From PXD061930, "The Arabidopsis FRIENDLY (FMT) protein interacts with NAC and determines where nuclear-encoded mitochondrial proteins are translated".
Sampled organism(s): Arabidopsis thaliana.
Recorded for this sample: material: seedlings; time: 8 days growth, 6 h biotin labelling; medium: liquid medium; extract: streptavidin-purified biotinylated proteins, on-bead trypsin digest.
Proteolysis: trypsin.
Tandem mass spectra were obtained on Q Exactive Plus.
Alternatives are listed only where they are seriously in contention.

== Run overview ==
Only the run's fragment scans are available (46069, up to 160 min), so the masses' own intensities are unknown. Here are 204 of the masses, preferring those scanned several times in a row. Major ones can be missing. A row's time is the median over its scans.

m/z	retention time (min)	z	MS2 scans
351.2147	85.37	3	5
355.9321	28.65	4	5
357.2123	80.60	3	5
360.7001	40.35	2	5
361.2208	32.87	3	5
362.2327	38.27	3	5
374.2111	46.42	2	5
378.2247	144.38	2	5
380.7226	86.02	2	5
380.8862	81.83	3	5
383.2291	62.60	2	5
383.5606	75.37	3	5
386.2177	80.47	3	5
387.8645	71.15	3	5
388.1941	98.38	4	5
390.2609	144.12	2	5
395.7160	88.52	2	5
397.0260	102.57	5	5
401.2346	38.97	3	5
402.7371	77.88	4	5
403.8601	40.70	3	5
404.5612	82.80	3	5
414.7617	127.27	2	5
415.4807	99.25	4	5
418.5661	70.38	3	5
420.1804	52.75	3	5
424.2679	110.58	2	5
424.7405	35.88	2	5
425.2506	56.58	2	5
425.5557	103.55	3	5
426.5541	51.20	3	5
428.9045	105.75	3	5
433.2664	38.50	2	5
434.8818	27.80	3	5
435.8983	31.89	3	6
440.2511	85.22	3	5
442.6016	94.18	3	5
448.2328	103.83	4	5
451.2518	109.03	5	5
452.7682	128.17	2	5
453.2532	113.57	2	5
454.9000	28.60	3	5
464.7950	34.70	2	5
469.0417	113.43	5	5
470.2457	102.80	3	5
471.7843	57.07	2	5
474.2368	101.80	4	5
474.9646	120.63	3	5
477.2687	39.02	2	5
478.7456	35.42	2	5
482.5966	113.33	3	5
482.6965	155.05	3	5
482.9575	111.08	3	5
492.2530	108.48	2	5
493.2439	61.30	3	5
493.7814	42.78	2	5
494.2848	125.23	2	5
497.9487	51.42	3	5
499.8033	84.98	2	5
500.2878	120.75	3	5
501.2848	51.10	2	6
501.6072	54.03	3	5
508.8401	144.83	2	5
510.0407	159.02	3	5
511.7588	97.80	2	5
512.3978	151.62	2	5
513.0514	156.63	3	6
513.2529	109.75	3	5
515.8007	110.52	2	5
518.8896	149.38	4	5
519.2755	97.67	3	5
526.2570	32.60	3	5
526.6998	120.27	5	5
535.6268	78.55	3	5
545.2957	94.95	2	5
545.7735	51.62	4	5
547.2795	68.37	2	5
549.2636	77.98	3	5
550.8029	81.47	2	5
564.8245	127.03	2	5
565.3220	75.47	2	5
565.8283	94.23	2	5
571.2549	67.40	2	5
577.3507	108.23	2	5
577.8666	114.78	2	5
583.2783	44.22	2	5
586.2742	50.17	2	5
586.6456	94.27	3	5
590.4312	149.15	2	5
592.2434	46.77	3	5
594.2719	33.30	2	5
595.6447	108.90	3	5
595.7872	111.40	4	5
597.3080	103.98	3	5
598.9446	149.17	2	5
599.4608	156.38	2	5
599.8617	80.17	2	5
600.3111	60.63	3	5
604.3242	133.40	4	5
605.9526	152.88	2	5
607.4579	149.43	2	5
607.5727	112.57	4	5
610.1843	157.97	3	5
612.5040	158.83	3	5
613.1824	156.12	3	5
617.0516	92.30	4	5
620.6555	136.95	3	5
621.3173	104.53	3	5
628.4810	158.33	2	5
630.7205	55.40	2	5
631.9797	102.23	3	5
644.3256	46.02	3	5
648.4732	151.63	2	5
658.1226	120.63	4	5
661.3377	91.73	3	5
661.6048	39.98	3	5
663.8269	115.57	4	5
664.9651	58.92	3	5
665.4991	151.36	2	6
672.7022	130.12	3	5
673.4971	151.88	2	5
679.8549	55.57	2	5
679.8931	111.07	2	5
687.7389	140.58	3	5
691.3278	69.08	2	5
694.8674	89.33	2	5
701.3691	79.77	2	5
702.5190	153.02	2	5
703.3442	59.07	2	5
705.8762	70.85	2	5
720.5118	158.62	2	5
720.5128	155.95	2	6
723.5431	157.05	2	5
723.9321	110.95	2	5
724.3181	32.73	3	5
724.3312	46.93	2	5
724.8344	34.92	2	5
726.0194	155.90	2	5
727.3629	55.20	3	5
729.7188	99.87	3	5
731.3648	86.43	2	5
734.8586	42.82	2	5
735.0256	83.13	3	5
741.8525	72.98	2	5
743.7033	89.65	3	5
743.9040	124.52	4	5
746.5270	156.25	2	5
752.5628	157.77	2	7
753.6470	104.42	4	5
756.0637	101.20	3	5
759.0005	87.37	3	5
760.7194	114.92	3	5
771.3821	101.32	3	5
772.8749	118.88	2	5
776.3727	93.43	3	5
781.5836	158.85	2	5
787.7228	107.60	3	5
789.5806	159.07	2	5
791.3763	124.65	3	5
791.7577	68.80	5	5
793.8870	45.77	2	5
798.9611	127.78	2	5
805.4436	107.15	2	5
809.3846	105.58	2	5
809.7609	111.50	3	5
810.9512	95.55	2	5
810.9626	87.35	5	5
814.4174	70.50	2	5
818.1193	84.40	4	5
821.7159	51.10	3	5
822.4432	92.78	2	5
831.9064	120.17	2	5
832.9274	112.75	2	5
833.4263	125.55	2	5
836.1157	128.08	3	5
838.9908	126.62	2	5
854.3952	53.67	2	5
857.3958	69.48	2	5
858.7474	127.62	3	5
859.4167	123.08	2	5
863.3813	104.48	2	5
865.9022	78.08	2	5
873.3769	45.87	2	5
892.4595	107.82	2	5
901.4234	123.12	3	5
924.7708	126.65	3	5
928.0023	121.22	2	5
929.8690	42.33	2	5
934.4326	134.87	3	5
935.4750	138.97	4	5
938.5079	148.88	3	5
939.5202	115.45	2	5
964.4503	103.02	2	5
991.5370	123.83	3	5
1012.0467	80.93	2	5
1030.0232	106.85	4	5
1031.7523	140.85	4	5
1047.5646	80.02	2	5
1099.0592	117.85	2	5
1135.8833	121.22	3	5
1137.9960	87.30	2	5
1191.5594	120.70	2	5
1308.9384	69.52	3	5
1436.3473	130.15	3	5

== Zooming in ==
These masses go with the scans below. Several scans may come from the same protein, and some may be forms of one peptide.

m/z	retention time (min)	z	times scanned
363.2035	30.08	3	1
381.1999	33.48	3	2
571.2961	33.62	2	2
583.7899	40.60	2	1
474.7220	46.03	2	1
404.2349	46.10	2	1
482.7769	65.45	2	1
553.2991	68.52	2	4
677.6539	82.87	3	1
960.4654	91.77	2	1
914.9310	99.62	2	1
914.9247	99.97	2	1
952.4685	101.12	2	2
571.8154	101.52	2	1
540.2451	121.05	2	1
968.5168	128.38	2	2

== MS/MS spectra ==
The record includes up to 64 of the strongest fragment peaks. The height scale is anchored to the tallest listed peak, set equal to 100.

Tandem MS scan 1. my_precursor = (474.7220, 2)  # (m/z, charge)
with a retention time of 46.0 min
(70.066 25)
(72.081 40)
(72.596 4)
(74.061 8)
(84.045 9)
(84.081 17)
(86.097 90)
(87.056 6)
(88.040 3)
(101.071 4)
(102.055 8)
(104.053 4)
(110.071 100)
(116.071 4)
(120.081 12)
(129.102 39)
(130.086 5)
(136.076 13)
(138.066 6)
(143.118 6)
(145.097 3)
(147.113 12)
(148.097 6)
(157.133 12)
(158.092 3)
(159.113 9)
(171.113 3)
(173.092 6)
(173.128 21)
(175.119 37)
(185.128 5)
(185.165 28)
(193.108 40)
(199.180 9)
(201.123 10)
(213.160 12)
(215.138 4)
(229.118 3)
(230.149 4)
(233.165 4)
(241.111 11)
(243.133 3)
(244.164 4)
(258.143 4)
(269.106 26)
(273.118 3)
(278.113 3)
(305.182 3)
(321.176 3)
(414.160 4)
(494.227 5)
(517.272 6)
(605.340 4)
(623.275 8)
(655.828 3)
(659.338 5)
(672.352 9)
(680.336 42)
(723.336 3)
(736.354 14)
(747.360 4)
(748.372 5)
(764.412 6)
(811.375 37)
Interpreted peaks:
mz,ion
175.119,y1
517.272,y4
680.336,y5
811.375,y6
269.106,b2
158.092,y1-NH3
273.118,y2-NH3
414.160,b3-H2O
241.111,a2
201.123,internal LD-CO
229.118,internal LD
278.113,internal YN
86.097,imm(L/I)
87.056,imm(N)
88.040,imm(D)
104.053,imm(M)
110.071,imm(H)
136.076,imm(Y)
Sequence: HMYNLDR
ID confidence: fairly confident
Protein: SLL1 protein (AXX17_At1g66160, A0A178WMI2)

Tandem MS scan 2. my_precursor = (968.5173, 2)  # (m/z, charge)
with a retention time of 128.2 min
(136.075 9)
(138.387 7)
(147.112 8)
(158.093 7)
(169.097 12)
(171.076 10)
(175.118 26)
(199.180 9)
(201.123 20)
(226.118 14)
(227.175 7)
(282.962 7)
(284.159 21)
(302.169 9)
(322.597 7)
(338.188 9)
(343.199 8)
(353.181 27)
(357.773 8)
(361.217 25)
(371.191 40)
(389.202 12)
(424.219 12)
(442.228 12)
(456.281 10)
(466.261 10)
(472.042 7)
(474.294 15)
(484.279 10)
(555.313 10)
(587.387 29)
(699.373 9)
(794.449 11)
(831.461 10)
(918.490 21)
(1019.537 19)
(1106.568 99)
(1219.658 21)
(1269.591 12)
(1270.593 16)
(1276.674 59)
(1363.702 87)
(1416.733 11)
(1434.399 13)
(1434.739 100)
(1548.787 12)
Interpreted peaks:
mz,ion
175.118,y1
361.217,y3
587.387,y5
831.461,y7
918.490,y8
1019.537,y9
1106.568,y10
1219.658,y11
1276.674,y12
1363.702,y13
1434.739,y14
201.123,b2
302.169,b3
389.202,b4
158.093,y1-NH3
1416.733,y14-H2O
284.159,b3-H2O
371.191,b4-H2O
484.279,b5-H2O
555.313,b6-H2O
699.373,b8-H2O
199.180,internal LL-CO
227.175,internal LL
Sequence: LSTSIASGISTSEDLLSVR
ID confidence: confident
Protein: Calcium-transporting ATPase 1 (ACA1, Q37145)

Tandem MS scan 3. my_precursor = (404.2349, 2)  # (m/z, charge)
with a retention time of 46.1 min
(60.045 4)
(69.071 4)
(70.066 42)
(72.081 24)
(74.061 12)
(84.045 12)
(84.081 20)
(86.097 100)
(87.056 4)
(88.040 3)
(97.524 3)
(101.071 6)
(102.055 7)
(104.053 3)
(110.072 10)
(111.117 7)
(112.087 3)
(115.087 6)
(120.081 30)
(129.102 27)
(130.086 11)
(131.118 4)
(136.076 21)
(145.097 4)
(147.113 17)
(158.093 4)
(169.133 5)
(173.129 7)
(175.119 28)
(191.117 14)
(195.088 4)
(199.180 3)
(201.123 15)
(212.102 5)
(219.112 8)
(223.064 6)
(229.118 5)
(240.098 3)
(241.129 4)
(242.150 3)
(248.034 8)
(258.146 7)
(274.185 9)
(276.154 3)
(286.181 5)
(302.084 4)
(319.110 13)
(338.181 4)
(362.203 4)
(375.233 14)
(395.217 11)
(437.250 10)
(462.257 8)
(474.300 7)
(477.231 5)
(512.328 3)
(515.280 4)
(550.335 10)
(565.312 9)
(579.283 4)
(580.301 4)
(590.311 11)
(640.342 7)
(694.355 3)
Interpreted peaks:
mz,ion
147.113,y1
362.203,b3
477.231,b4
590.311,b5
129.102,y1-H2O
130.086,y1-NH3
201.123,y2-NH3
74.061,a1
84.081,imm(K-NH3)
86.097,imm(L/I)
88.040,imm(D)
120.081,imm(F)
Sequence: TIFDIAK
ID confidence: fairly confident
Protein: Pyrophosphate--fructose 6-phosphate 1-phosphotransferase subunit alpha 1 (PFP-ALPHA1, Q9SYP2) (or a close relative)

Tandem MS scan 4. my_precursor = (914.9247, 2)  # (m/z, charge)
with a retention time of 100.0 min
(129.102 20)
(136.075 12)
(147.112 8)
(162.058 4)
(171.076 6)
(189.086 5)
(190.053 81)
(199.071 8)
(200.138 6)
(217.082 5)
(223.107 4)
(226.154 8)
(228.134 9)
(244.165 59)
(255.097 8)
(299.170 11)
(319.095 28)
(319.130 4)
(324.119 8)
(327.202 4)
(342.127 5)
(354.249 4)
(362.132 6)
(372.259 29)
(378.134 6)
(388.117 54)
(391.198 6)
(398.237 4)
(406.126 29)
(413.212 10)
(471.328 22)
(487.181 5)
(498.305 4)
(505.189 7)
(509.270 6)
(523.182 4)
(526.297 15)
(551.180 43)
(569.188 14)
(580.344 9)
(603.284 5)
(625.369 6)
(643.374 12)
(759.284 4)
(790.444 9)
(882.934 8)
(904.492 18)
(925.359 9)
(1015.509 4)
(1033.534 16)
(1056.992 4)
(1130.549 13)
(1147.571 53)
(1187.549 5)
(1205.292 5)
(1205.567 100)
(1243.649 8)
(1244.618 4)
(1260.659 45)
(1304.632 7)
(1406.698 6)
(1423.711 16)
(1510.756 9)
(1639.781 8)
Interpreted peaks:
mz,ion
147.112,y1
244.165,y2
372.259,y3
471.328,y4
643.374,y6
790.444,y7
904.492,y8
1033.534,y9
1147.571,y10
1260.659,y11
1423.711,y12
1510.756,y13
1639.781,y14
190.053,b1
319.095,b2
406.126,b3
569.188,b4
925.359,b7
129.102,y1-H2O
226.154,y2-H2O
354.249,y3-H2O
625.369,y6-H2O
1015.509,y9-H2O
1130.549,y10-NH3
1406.698,y12-NH3
255.097,b2-CH4SO
342.127,b3-CH4SO
388.117,b3-H2O
505.189,b4-CH4SO
551.180,b4-H2O
162.058,a1
378.134,a3
189.086,internal ES-CO
199.071,internal ES-H2O
217.082,internal ES
391.198,internal YLN
136.075,imm(Y)
Sequence: [Acetyl]-M[Oxidation]ESYLNENFGDVKPK
ID confidence: confident
Protein: Calcium-transporting ATPase 1 (ACA1, Q37145)
Probably co-isolated: NIANLVPPYESGPTETK, charge 2, m/z 915.47; its peaks: b2 228.134, b3 299.170, b4 413.212, b5 526.297, y11 1205.567, y12 1304.632

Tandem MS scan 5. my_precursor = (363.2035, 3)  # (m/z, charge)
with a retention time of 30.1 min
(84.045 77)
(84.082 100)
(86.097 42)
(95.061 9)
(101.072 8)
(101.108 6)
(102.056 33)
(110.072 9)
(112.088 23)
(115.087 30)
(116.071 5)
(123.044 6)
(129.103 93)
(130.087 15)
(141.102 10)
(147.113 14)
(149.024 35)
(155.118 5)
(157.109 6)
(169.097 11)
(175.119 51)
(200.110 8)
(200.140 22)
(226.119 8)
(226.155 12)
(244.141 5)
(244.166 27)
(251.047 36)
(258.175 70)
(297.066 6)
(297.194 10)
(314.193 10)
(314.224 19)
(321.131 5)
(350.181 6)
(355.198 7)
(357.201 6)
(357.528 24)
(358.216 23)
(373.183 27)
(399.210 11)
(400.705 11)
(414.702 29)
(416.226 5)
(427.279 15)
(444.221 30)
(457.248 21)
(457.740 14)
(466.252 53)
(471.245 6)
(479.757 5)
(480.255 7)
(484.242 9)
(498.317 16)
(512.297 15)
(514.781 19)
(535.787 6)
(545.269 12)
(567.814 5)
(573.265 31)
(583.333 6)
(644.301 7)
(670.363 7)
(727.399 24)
Interpreted peaks:
mz,ion
175.119,y1
258.175,y4^2+
358.216,y6^2+
466.252,y8^2+
244.141,b2
373.183,b3
444.221,b4
573.265,b5
644.301,b6
457.248,b8^2+
157.109,y1-H2O
314.193,y2-NH3
427.279,y3-NH3
498.317,y4-NH3
457.740,y8-NH3^2+
416.226,a4
545.269,a5
357.201,prec-H2O^3+
357.528,prec-NH3^3+
84.045,imm(E-H2O)
86.097,imm(L/I)
102.056,imm(E)
112.088,imm(R-NH3)
Sequence: RSEAEAIRR
ID confidence: confident
Protein: Calcium-transporting ATPase 1 (ACA1, Q37145)

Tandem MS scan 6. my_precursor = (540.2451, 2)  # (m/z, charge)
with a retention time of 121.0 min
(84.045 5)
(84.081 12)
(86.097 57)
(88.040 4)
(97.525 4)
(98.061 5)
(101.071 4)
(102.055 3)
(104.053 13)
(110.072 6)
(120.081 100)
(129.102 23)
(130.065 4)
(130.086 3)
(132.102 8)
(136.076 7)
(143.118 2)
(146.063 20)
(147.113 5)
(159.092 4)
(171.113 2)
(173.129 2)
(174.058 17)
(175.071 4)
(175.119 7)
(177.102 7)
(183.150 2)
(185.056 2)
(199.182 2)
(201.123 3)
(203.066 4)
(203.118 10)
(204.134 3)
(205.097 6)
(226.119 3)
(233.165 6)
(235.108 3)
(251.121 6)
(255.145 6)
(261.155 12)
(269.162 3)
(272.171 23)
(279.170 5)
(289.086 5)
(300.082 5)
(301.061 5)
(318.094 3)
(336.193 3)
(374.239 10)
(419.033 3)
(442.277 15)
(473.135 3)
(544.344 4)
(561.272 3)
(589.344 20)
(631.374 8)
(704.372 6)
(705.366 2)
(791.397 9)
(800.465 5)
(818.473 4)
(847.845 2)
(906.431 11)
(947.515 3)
Interpreted peaks:
mz,ion
175.119,y1
272.171,y2
442.277,y4
589.344,y5
704.372,y6
791.397,y7
906.431,y8
174.058,b1
289.086,b2
255.145,y2-NH3
473.135,b4-H2O
146.063,a1
143.118,internal GI-CO
171.113,internal GI
175.071,internal DS-CO
177.102,internal FG-CO
185.056,internal DS-H2O
203.066,internal DS
205.097,internal FG
300.082,internal DSD-H2O
318.094,internal DSD
86.097,imm(L/I)
88.040,imm(D)
104.053,imm(M)
120.081,imm(F)
Sequence: [Acetyl]-MDSDFGIPR
ID confidence: confident
Protein: Pyrophosphate--fructose 6-phosphate 1-phosphotransferase subunit alpha 1 (PFP-ALPHA1, Q9SYP2) (or a close relative)

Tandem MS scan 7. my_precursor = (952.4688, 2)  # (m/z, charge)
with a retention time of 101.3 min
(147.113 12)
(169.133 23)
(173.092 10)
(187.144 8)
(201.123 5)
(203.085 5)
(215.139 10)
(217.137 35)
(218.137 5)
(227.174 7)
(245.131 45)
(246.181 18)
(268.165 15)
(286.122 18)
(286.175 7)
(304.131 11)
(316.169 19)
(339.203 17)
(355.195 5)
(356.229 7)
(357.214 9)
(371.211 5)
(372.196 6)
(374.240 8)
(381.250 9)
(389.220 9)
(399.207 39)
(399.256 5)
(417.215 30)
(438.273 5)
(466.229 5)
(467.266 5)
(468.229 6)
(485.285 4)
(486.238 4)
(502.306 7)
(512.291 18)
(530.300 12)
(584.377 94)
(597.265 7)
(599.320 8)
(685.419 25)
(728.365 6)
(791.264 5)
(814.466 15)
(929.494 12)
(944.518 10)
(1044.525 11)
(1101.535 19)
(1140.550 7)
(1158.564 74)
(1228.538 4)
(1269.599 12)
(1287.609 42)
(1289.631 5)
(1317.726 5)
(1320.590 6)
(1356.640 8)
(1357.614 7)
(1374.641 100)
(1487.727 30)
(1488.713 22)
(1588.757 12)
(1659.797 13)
Interpreted peaks:
mz,ion
147.113,y1
246.181,y2
374.240,y3
584.377,y5
685.419,y6
814.466,y7
929.494,y8
1044.525,y9
1101.535,y10
1158.564,y11
1287.609,y12
1374.641,y13
1487.727,y14
1588.757,y15
1659.797,y16
245.131,b2
316.169,b3
417.215,b4
530.300,b5
356.229,y3-H2O
357.214,y3-NH3
1140.550,y11-H2O
1269.599,y12-H2O
1356.640,y13-H2O
1357.614,y13-NH3
399.207,b4-H2O
512.291,b5-H2O
599.320,b6-H2O
728.365,b7-H2O
217.137,a2
389.220,a4
502.306,a5
173.092,internal AT
187.144,internal TL-CO
201.123,internal LS
203.085,internal MA
215.139,internal TL
268.165,internal ATL-H2O
286.122,internal MAT-H2O
286.175,internal ATL
304.131,internal MAT
339.203,internal PLQ
438.273,internal PLQV
Sequence: LMATLSEGGDDETPLQVK
ID confidence: confident
Protein: Calcium-transporting ATPase 1 (ACA1, Q37145) (or a close relative)

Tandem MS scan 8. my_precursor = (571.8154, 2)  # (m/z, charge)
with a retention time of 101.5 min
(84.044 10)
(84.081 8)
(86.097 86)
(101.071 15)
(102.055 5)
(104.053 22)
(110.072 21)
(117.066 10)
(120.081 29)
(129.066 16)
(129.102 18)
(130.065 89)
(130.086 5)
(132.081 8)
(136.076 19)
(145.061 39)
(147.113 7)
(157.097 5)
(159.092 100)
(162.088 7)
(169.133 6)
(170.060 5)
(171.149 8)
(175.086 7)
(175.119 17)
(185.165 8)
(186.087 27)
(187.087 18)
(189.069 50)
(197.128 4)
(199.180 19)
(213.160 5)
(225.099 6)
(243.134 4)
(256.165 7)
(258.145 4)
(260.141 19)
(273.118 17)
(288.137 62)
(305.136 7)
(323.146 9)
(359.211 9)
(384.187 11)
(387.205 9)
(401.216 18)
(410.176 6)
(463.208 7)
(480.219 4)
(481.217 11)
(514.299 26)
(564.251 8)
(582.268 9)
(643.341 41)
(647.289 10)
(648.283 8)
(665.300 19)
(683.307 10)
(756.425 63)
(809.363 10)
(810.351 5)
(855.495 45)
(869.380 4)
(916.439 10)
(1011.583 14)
Interpreted peaks:
mz,ion
175.119,y1
401.216,y3
514.299,y4
643.341,y5
756.425,y6
855.495,y7
1011.583,y9
189.069,b2
288.137,b3
387.205,b4
384.187,y3-NH3
260.141,a3
359.211,a4
129.102,internal GV-CO
157.097,internal GV
185.165,internal VI-CO
213.160,internal VI
243.134,internal IE
256.165,internal GVV
84.044,imm(E-H2O)
86.097,imm(L/I)
102.055,imm(E)
104.053,imm(M)
Sequence: MGVVIELPER
ID confidence: confident
Protein: Calcium-transporting ATPase 1 (ACA1, Q37145)

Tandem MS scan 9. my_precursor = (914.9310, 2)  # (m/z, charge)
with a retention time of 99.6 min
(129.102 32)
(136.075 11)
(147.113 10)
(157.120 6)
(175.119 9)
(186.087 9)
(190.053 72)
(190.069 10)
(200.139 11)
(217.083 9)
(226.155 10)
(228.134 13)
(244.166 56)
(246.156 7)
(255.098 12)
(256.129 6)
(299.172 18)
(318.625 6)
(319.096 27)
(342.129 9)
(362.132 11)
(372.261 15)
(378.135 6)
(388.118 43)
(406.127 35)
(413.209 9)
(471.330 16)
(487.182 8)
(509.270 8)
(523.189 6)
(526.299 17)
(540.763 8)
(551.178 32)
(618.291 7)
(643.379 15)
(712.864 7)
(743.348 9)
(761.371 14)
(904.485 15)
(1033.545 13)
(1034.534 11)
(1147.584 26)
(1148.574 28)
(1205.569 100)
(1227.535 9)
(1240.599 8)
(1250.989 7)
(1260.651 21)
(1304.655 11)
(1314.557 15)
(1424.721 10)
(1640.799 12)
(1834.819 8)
The same precursor as scan 4 and at about the same time. Recurring here: that scan's y2, y3, y4, y6, y8, y9, y10 and y11.
Interpreted peaks:
mz,ion
147.113,y1
244.166,y2
372.261,y3
471.330,y4
643.379,y6
904.485,y8
1033.545,y9
1147.584,y10
1260.651,y11
190.053,b1
319.096,b2
406.127,b3
129.102,y1-H2O
226.155,y2-H2O
255.098,b2-CH4SO
342.129,b3-CH4SO
388.118,b3-H2O
551.178,b4-H2O
378.135,a3
200.139,internal LN-CO
217.083,internal ES
228.134,internal LN
136.075,imm(Y)
Sequence: [Acetyl]-M[Oxidation]ESYLNENFGDVKPK
ID confidence: fairly confident
Protein: Calcium-transporting ATPase 1 (ACA1, Q37145)

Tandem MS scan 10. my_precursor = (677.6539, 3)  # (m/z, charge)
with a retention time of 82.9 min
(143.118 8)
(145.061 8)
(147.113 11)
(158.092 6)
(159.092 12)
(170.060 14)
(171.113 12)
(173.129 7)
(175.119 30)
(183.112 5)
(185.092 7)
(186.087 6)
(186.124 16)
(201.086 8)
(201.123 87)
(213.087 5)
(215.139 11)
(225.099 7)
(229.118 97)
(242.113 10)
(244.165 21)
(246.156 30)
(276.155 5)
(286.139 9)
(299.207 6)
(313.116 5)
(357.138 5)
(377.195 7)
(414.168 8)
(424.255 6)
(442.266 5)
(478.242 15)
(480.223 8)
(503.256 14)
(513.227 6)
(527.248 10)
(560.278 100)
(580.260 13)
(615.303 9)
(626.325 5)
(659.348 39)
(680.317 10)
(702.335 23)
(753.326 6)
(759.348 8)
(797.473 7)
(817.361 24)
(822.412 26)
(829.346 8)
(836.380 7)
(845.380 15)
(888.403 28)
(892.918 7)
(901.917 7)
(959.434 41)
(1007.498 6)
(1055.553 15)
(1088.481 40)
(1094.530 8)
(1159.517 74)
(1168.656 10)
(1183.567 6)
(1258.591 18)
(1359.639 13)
Interpreted peaks:
mz,ion
175.119,y1
246.156,y2
377.195,y3
478.242,y4
615.303,y5
702.335,y6
817.361,y7
888.403,y8
959.434,y9
480.223,y9^2+
1088.481,y10
1159.517,y11
580.260,y11^2+
1258.591,y12
1359.639,y13
680.317,y13^2+
759.348,y15^2+
845.380,y17^2+
901.917,y18^2+
229.118,b2
158.092,y1-NH3
836.380,y17-H2O^2+
892.918,y18-H2O^2+
201.123,a2
143.118,internal LG-CO
171.113,internal LG
201.086,internal AE
225.099,internal SH
286.139,internal LGD
Sequence: VELGDGTTVAEAADSHTMAR
ID confidence: confident
Protein: Pyrophosphate--fructose 6-phosphate 1-phosphotransferase subunit alpha 1 (PFP-ALPHA1, Q9SYP2)

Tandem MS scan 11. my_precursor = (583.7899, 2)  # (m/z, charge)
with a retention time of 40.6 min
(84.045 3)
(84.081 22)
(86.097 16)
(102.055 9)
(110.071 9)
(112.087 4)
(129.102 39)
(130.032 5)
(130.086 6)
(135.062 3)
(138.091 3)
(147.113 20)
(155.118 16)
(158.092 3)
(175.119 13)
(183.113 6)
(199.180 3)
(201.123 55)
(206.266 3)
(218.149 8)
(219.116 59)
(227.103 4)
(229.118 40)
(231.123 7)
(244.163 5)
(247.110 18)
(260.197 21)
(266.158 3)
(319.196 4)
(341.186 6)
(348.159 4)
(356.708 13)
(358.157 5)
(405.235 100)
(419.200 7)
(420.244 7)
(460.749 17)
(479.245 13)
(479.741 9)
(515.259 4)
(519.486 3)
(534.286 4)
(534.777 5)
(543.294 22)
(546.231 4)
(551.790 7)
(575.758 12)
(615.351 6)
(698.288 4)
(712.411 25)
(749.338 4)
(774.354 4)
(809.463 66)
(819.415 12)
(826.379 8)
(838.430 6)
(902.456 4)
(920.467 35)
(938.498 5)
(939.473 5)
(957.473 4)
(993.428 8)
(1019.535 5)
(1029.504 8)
Interpreted peaks:
mz,ion
147.113,y1
218.149,y2
319.196,y3
420.244,y4
819.415,y8
920.467,y9
1019.535,y10
247.110,b2
348.159,b3
129.102,y1-H2O
130.086,y1-NH3
201.123,y2-NH3
902.456,y9-H2O
183.113,b2-CH4SO
219.116,a2
551.790,prec-CH4SO^2+
84.081,imm(K-NH3)
86.097,imm(L/I)
Sequence: M[Oxidation]VTGDNLTTAK
ID confidence: confident
Protein: Calcium-transporting ATPase 1 (ACA1, Q37145)

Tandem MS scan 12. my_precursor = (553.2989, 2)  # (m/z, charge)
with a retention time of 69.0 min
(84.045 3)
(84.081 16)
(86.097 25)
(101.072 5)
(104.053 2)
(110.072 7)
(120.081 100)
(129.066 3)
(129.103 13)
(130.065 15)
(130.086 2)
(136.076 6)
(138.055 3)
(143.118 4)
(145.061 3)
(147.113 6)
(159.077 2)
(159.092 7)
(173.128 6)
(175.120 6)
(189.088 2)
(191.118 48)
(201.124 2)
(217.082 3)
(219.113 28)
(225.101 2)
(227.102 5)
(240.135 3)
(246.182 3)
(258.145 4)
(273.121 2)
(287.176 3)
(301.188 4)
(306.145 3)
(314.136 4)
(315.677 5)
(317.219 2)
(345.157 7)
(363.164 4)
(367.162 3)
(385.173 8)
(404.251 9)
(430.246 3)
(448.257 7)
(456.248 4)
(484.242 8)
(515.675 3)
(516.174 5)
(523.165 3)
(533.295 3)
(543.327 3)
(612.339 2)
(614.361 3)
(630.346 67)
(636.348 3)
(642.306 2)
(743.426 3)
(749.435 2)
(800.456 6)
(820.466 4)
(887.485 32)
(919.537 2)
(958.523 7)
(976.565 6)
Interpreted peaks:
mz,ion
147.113,y1
246.182,y2
317.219,y3
404.251,y4
533.295,y5
630.346,y6
315.677,y6^2+
743.426,y7
800.456,y8
887.485,y9
958.523,y10
219.113,b2
306.145,b3
363.164,b4
129.103,y1-H2O
130.086,y1-NH3
258.145,y5-H2O^2+
612.339,y6-H2O
345.157,b4-H2O
191.118,a2
145.061,internal SG
159.077,internal AS
189.088,internal ES-CO
217.082,internal ES
227.102,internal PE
314.136,internal PES
385.173,internal PESA
484.242,internal PESAV
84.045,imm(E-H2O)
84.081,imm(K-NH3)
86.097,imm(L/I)
120.081,imm(F)
Sequence: FASGIPESAVK
ID confidence: confident
Protein: Calcium-transporting ATPase 1 (ACA1, Q37145)
Probably co-isolated: KGVAINFVTR, charge 2, m/z 552.83; its peaks: y1 175.120, y5 636.348, y6 749.435, y7 820.466, y8 919.537, y9 976.565

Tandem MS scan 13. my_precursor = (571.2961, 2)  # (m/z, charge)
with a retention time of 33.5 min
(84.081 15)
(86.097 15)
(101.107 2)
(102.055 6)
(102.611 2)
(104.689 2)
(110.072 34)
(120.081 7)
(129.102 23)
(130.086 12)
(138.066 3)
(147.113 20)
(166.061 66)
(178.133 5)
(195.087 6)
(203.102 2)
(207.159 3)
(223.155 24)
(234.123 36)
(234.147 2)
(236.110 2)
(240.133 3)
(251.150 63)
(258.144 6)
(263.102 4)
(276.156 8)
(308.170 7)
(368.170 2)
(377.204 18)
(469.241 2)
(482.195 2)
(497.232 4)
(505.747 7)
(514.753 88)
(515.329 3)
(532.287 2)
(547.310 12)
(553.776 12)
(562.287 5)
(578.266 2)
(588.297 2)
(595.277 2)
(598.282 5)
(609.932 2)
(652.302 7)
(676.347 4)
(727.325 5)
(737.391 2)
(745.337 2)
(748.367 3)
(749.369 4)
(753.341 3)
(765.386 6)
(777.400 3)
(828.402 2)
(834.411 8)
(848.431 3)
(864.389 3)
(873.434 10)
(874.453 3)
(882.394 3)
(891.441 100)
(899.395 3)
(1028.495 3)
Interpreted peaks:
mz,ion
147.113,y1
276.156,y2
377.204,y3
547.310,y5
676.347,y6
777.400,y7
834.411,y8
891.441,y9
1028.495,y10
514.753,y10^2+
251.150,b2
308.170,b3
595.277,b6
652.302,b7
765.386,b8
129.102,y1-H2O
130.086,y1-NH3
258.144,y2-H2O
873.434,y9-H2O
505.747,y10-H2O^2+
848.431,b9-H2O
223.155,a2
737.391,a8
562.287,prec-H2O^2+
195.087,internal HG
84.081,imm(K-NH3)
86.097,imm(L/I)
101.107,imm(K)
102.055,imm(E)
110.072,imm(H)
Sequence: IHGGTEGLTEK
ID confidence: confident
Protein: Calcium-transporting ATPase 1 (ACA1, Q37145)

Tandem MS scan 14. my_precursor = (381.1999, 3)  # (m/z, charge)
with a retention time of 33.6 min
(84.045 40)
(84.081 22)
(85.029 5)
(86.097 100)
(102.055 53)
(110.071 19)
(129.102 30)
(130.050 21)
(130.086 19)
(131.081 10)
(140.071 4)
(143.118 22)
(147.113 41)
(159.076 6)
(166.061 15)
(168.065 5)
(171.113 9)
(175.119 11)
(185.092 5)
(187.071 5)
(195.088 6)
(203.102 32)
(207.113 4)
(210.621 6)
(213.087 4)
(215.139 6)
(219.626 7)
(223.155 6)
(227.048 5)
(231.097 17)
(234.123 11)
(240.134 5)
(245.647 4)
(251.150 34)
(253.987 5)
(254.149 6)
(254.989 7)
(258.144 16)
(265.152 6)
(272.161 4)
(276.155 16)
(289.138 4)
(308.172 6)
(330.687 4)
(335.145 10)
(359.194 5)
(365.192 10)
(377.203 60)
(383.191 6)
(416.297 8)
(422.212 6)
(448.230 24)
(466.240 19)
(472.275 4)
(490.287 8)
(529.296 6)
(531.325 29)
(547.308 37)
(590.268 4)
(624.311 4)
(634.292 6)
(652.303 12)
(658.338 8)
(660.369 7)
The same neutral mass as scan 13, in a different charge state and at about the same time. The peaks in common include that scan's b2, b3, b7, y1, y2, y3 and y5.
Interpreted peaks:
mz,ion
147.113,y1
276.155,y2
377.203,y3
490.287,y4
245.647,y4^2+
547.308,y5
251.150,b2
308.172,b3
365.192,b4
466.240,b5
652.303,b7
129.102,y1-H2O
130.086,y1-NH3
258.144,y2-H2O
359.194,y3-H2O
472.275,y4-H2O
529.296,y5-H2O
265.152,y5-H2O^2+
658.338,y6-H2O
448.230,b5-H2O
289.138,b6-H2O^2+
634.292,b7-H2O
223.155,a2
624.311,a7
131.081,internal GT-CO
143.118,internal GL-CO
159.076,internal GT
171.113,internal GL
187.071,internal EG
195.088,internal HG
203.102,internal TE-CO
213.087,internal TE-H2O
215.139,internal LT
231.097,internal TE
254.149,internal GLT-H2O
272.161,internal GLT
84.045,imm(E-H2O)
84.081,imm(K-NH3)
86.097,imm(L/I)
102.055,imm(E)
110.071,imm(H)
Sequence: IHGGTEGLTEK
ID confidence: confident
Protein: Calcium-transporting ATPase 1 (ACA1, Q37145)

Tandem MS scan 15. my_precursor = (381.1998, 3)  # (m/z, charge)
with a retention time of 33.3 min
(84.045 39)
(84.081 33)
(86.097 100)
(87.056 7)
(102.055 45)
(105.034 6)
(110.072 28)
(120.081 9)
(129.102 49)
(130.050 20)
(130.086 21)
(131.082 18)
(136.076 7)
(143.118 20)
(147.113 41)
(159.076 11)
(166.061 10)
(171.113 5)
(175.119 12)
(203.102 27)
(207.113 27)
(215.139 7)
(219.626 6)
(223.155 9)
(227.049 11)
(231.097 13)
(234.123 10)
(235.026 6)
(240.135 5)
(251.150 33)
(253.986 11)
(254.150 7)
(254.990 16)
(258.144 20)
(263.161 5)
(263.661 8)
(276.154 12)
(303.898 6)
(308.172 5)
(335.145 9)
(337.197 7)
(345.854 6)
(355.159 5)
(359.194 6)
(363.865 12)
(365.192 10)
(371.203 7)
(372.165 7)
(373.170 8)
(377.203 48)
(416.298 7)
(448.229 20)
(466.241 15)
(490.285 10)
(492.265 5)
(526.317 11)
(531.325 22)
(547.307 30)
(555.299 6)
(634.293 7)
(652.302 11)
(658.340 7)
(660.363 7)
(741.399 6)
The same neutral mass as scan 13, at another charge and at about the same time. Recurring here: that scan's b2, b3, b7, y1, y2, y3 and y5.
Interpreted peaks:
mz,ion
147.113,y1
276.154,y2
377.203,y3
490.285,y4
547.307,y5
251.150,b2
308.172,b3
365.192,b4
466.241,b5
652.302,b7
129.102,y1-H2O
130.086,y1-NH3
258.144,y2-H2O
359.194,y3-H2O
658.340,y6-H2O
448.229,b5-H2O
634.293,b7-H2O
223.155,a2
337.197,a4
131.082,internal GT-CO
143.118,internal GL-CO
159.076,internal GT
171.113,internal GL
203.102,internal TE-CO
215.139,internal LT
231.097,internal TE
84.045,imm(E-H2O)
84.081,imm(K-NH3)
86.097,imm(L/I)
102.055,imm(E)
110.072,imm(H)
Sequence: IHGGTEGLTEK
ID confidence: confident
Protein: Calcium-transporting ATPase 1 (ACA1, Q37145)

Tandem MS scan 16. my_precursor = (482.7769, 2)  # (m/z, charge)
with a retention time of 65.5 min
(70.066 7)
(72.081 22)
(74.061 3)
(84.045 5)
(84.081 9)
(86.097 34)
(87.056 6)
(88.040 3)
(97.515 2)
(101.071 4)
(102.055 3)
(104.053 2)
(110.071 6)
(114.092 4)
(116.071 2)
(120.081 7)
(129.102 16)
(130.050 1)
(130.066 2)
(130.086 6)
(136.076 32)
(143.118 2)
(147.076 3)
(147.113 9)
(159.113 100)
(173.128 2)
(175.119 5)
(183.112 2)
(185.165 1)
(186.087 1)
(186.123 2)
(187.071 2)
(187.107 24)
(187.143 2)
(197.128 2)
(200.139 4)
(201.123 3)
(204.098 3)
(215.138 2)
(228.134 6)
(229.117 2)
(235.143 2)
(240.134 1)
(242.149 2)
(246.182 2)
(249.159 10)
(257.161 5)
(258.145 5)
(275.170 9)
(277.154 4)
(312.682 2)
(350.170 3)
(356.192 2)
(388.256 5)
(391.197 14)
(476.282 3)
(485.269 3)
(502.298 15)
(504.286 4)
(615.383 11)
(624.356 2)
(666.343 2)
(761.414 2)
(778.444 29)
Interpreted peaks:
mz,ion
147.113,y1
275.170,y2
388.256,y3
502.298,y4
615.383,y5
778.444,y6
187.107,b2
350.170,b3
129.102,y1-H2O
130.086,y1-NH3
257.161,y2-H2O
258.145,y2-NH3
485.269,y4-NH3
761.414,y6-NH3
159.113,a2
200.139,internal IN-CO
228.134,internal IN
242.149,internal IQ
249.159,internal YI-CO
277.154,internal YI
356.192,internal NIQ
391.197,internal YIN
72.081,imm(V)
84.045,imm(Q-NH3)
84.081,imm(K-NH3)
86.097,imm(L/I)
87.056,imm(N)
101.071,imm(Q)
136.076,imm(Y)
Sequence: SVYINIQK
ID confidence: confident
Protein: Calcium-transporting ATPase 1 (ACA1, Q37145) (or a close relative)

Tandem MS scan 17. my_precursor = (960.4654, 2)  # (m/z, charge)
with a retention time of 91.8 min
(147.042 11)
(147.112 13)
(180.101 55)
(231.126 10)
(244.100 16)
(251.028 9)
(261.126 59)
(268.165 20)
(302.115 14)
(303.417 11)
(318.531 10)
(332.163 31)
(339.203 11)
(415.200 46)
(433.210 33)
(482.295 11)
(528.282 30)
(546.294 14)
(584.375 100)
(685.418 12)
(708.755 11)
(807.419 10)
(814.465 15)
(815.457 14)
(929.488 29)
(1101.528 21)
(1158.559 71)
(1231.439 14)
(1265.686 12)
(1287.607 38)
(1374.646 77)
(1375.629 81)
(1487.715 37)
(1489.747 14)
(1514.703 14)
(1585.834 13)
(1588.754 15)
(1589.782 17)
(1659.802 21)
Compared with scan 7, this peptide measures about 15.99 Da heavier. The peaks in common include scan 7's y8, y10, y11, y12, y13, y14, y15 and y16. Shifted by that mass: that scan's b2 to 261.126, b3 to 332.163, b4 to 433.210, b5 to 546.294.
Interpreted peaks:
mz,ion
147.112,y1
584.375,y5
685.418,y6
814.465,y7
929.488,y8
1101.528,y10
1158.559,y11
1287.607,y12
1374.646,y13
1487.715,y14
1588.754,y15
1659.802,y16
261.126,b2
332.163,b3
433.210,b4
546.294,b5
268.165,b3-CH4SO
415.200,b4-H2O
482.295,b5-CH4SO
528.282,b5-H2O
339.203,internal PLQ
Sequence: LM[Oxidation]ATLSEGGDDETPLQVK
ID confidence: confident
Protein: Calcium-transporting ATPase 1 (ACA1, Q37145) (or a close relative)

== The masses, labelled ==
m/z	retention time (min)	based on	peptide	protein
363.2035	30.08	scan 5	RSEAEAIRR	ACA1
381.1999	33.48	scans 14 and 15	IHGGTEGLTEK	ACA1
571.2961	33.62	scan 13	IHGGTEGLTEK	ACA1
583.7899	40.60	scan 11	M[Oxidation]VTGDNLTTAK	ACA1
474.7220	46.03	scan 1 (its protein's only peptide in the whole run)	HMYNLDR	SLL1 protein (A0A178WMI2) (rests on one peptide)
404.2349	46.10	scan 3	TIFDIAK	PFP-ALPHA1 (or a close relative)
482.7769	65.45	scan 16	SVYINIQK	ACA1 (or a close relative)
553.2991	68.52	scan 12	FASGIPESAVK	ACA1
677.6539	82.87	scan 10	VELGDGTTVAEAADSHTMAR	PFP-ALPHA1
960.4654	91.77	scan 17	LM[Oxidation]ATLSEGGDDETPLQVK	ACA1 (or a close relative)
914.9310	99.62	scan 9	[Acetyl]-M[Oxidation]ESYLNENFGDVKPK	ACA1
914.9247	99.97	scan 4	[Acetyl]-M[Oxidation]ESYLNENFGDVKPK	ACA1
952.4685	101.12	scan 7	LMATLSEGGDDETPLQVK	ACA1 (or a close relative)
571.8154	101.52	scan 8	MGVVIELPER	ACA1
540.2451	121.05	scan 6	[Acetyl]-MDSDFGIPR	PFP-ALPHA1 (or a close relative)
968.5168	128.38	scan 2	LSTSIASGISTSEDLLSVR	ACA1

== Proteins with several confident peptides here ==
- Scans 2, 4, 5, 7, 8, 9, 11, 12, 13, 14, 15, 16 and 17: 9 peptides of Calcium-transporting ATPase 1 (ACA1, Q37145). These scans cover residues 1-15, 48-56, 117-146, 332-349, 489-499, 565-574, 681-691 and 808-815 of its 1020 residues. 2 of the peptides could also come from a close relative.
- Scans 3, 6 and 10: 3 peptides of Pyrophosphate--fructose 6-phosphate 1-phosphotransferase subunit alpha 1 (PFP-ALPHA1, Q9SYP2). These scans cover residues 1-9, 36-55 and 297-303 of its 614 residues. 2 of the peptides could also come from a close relative.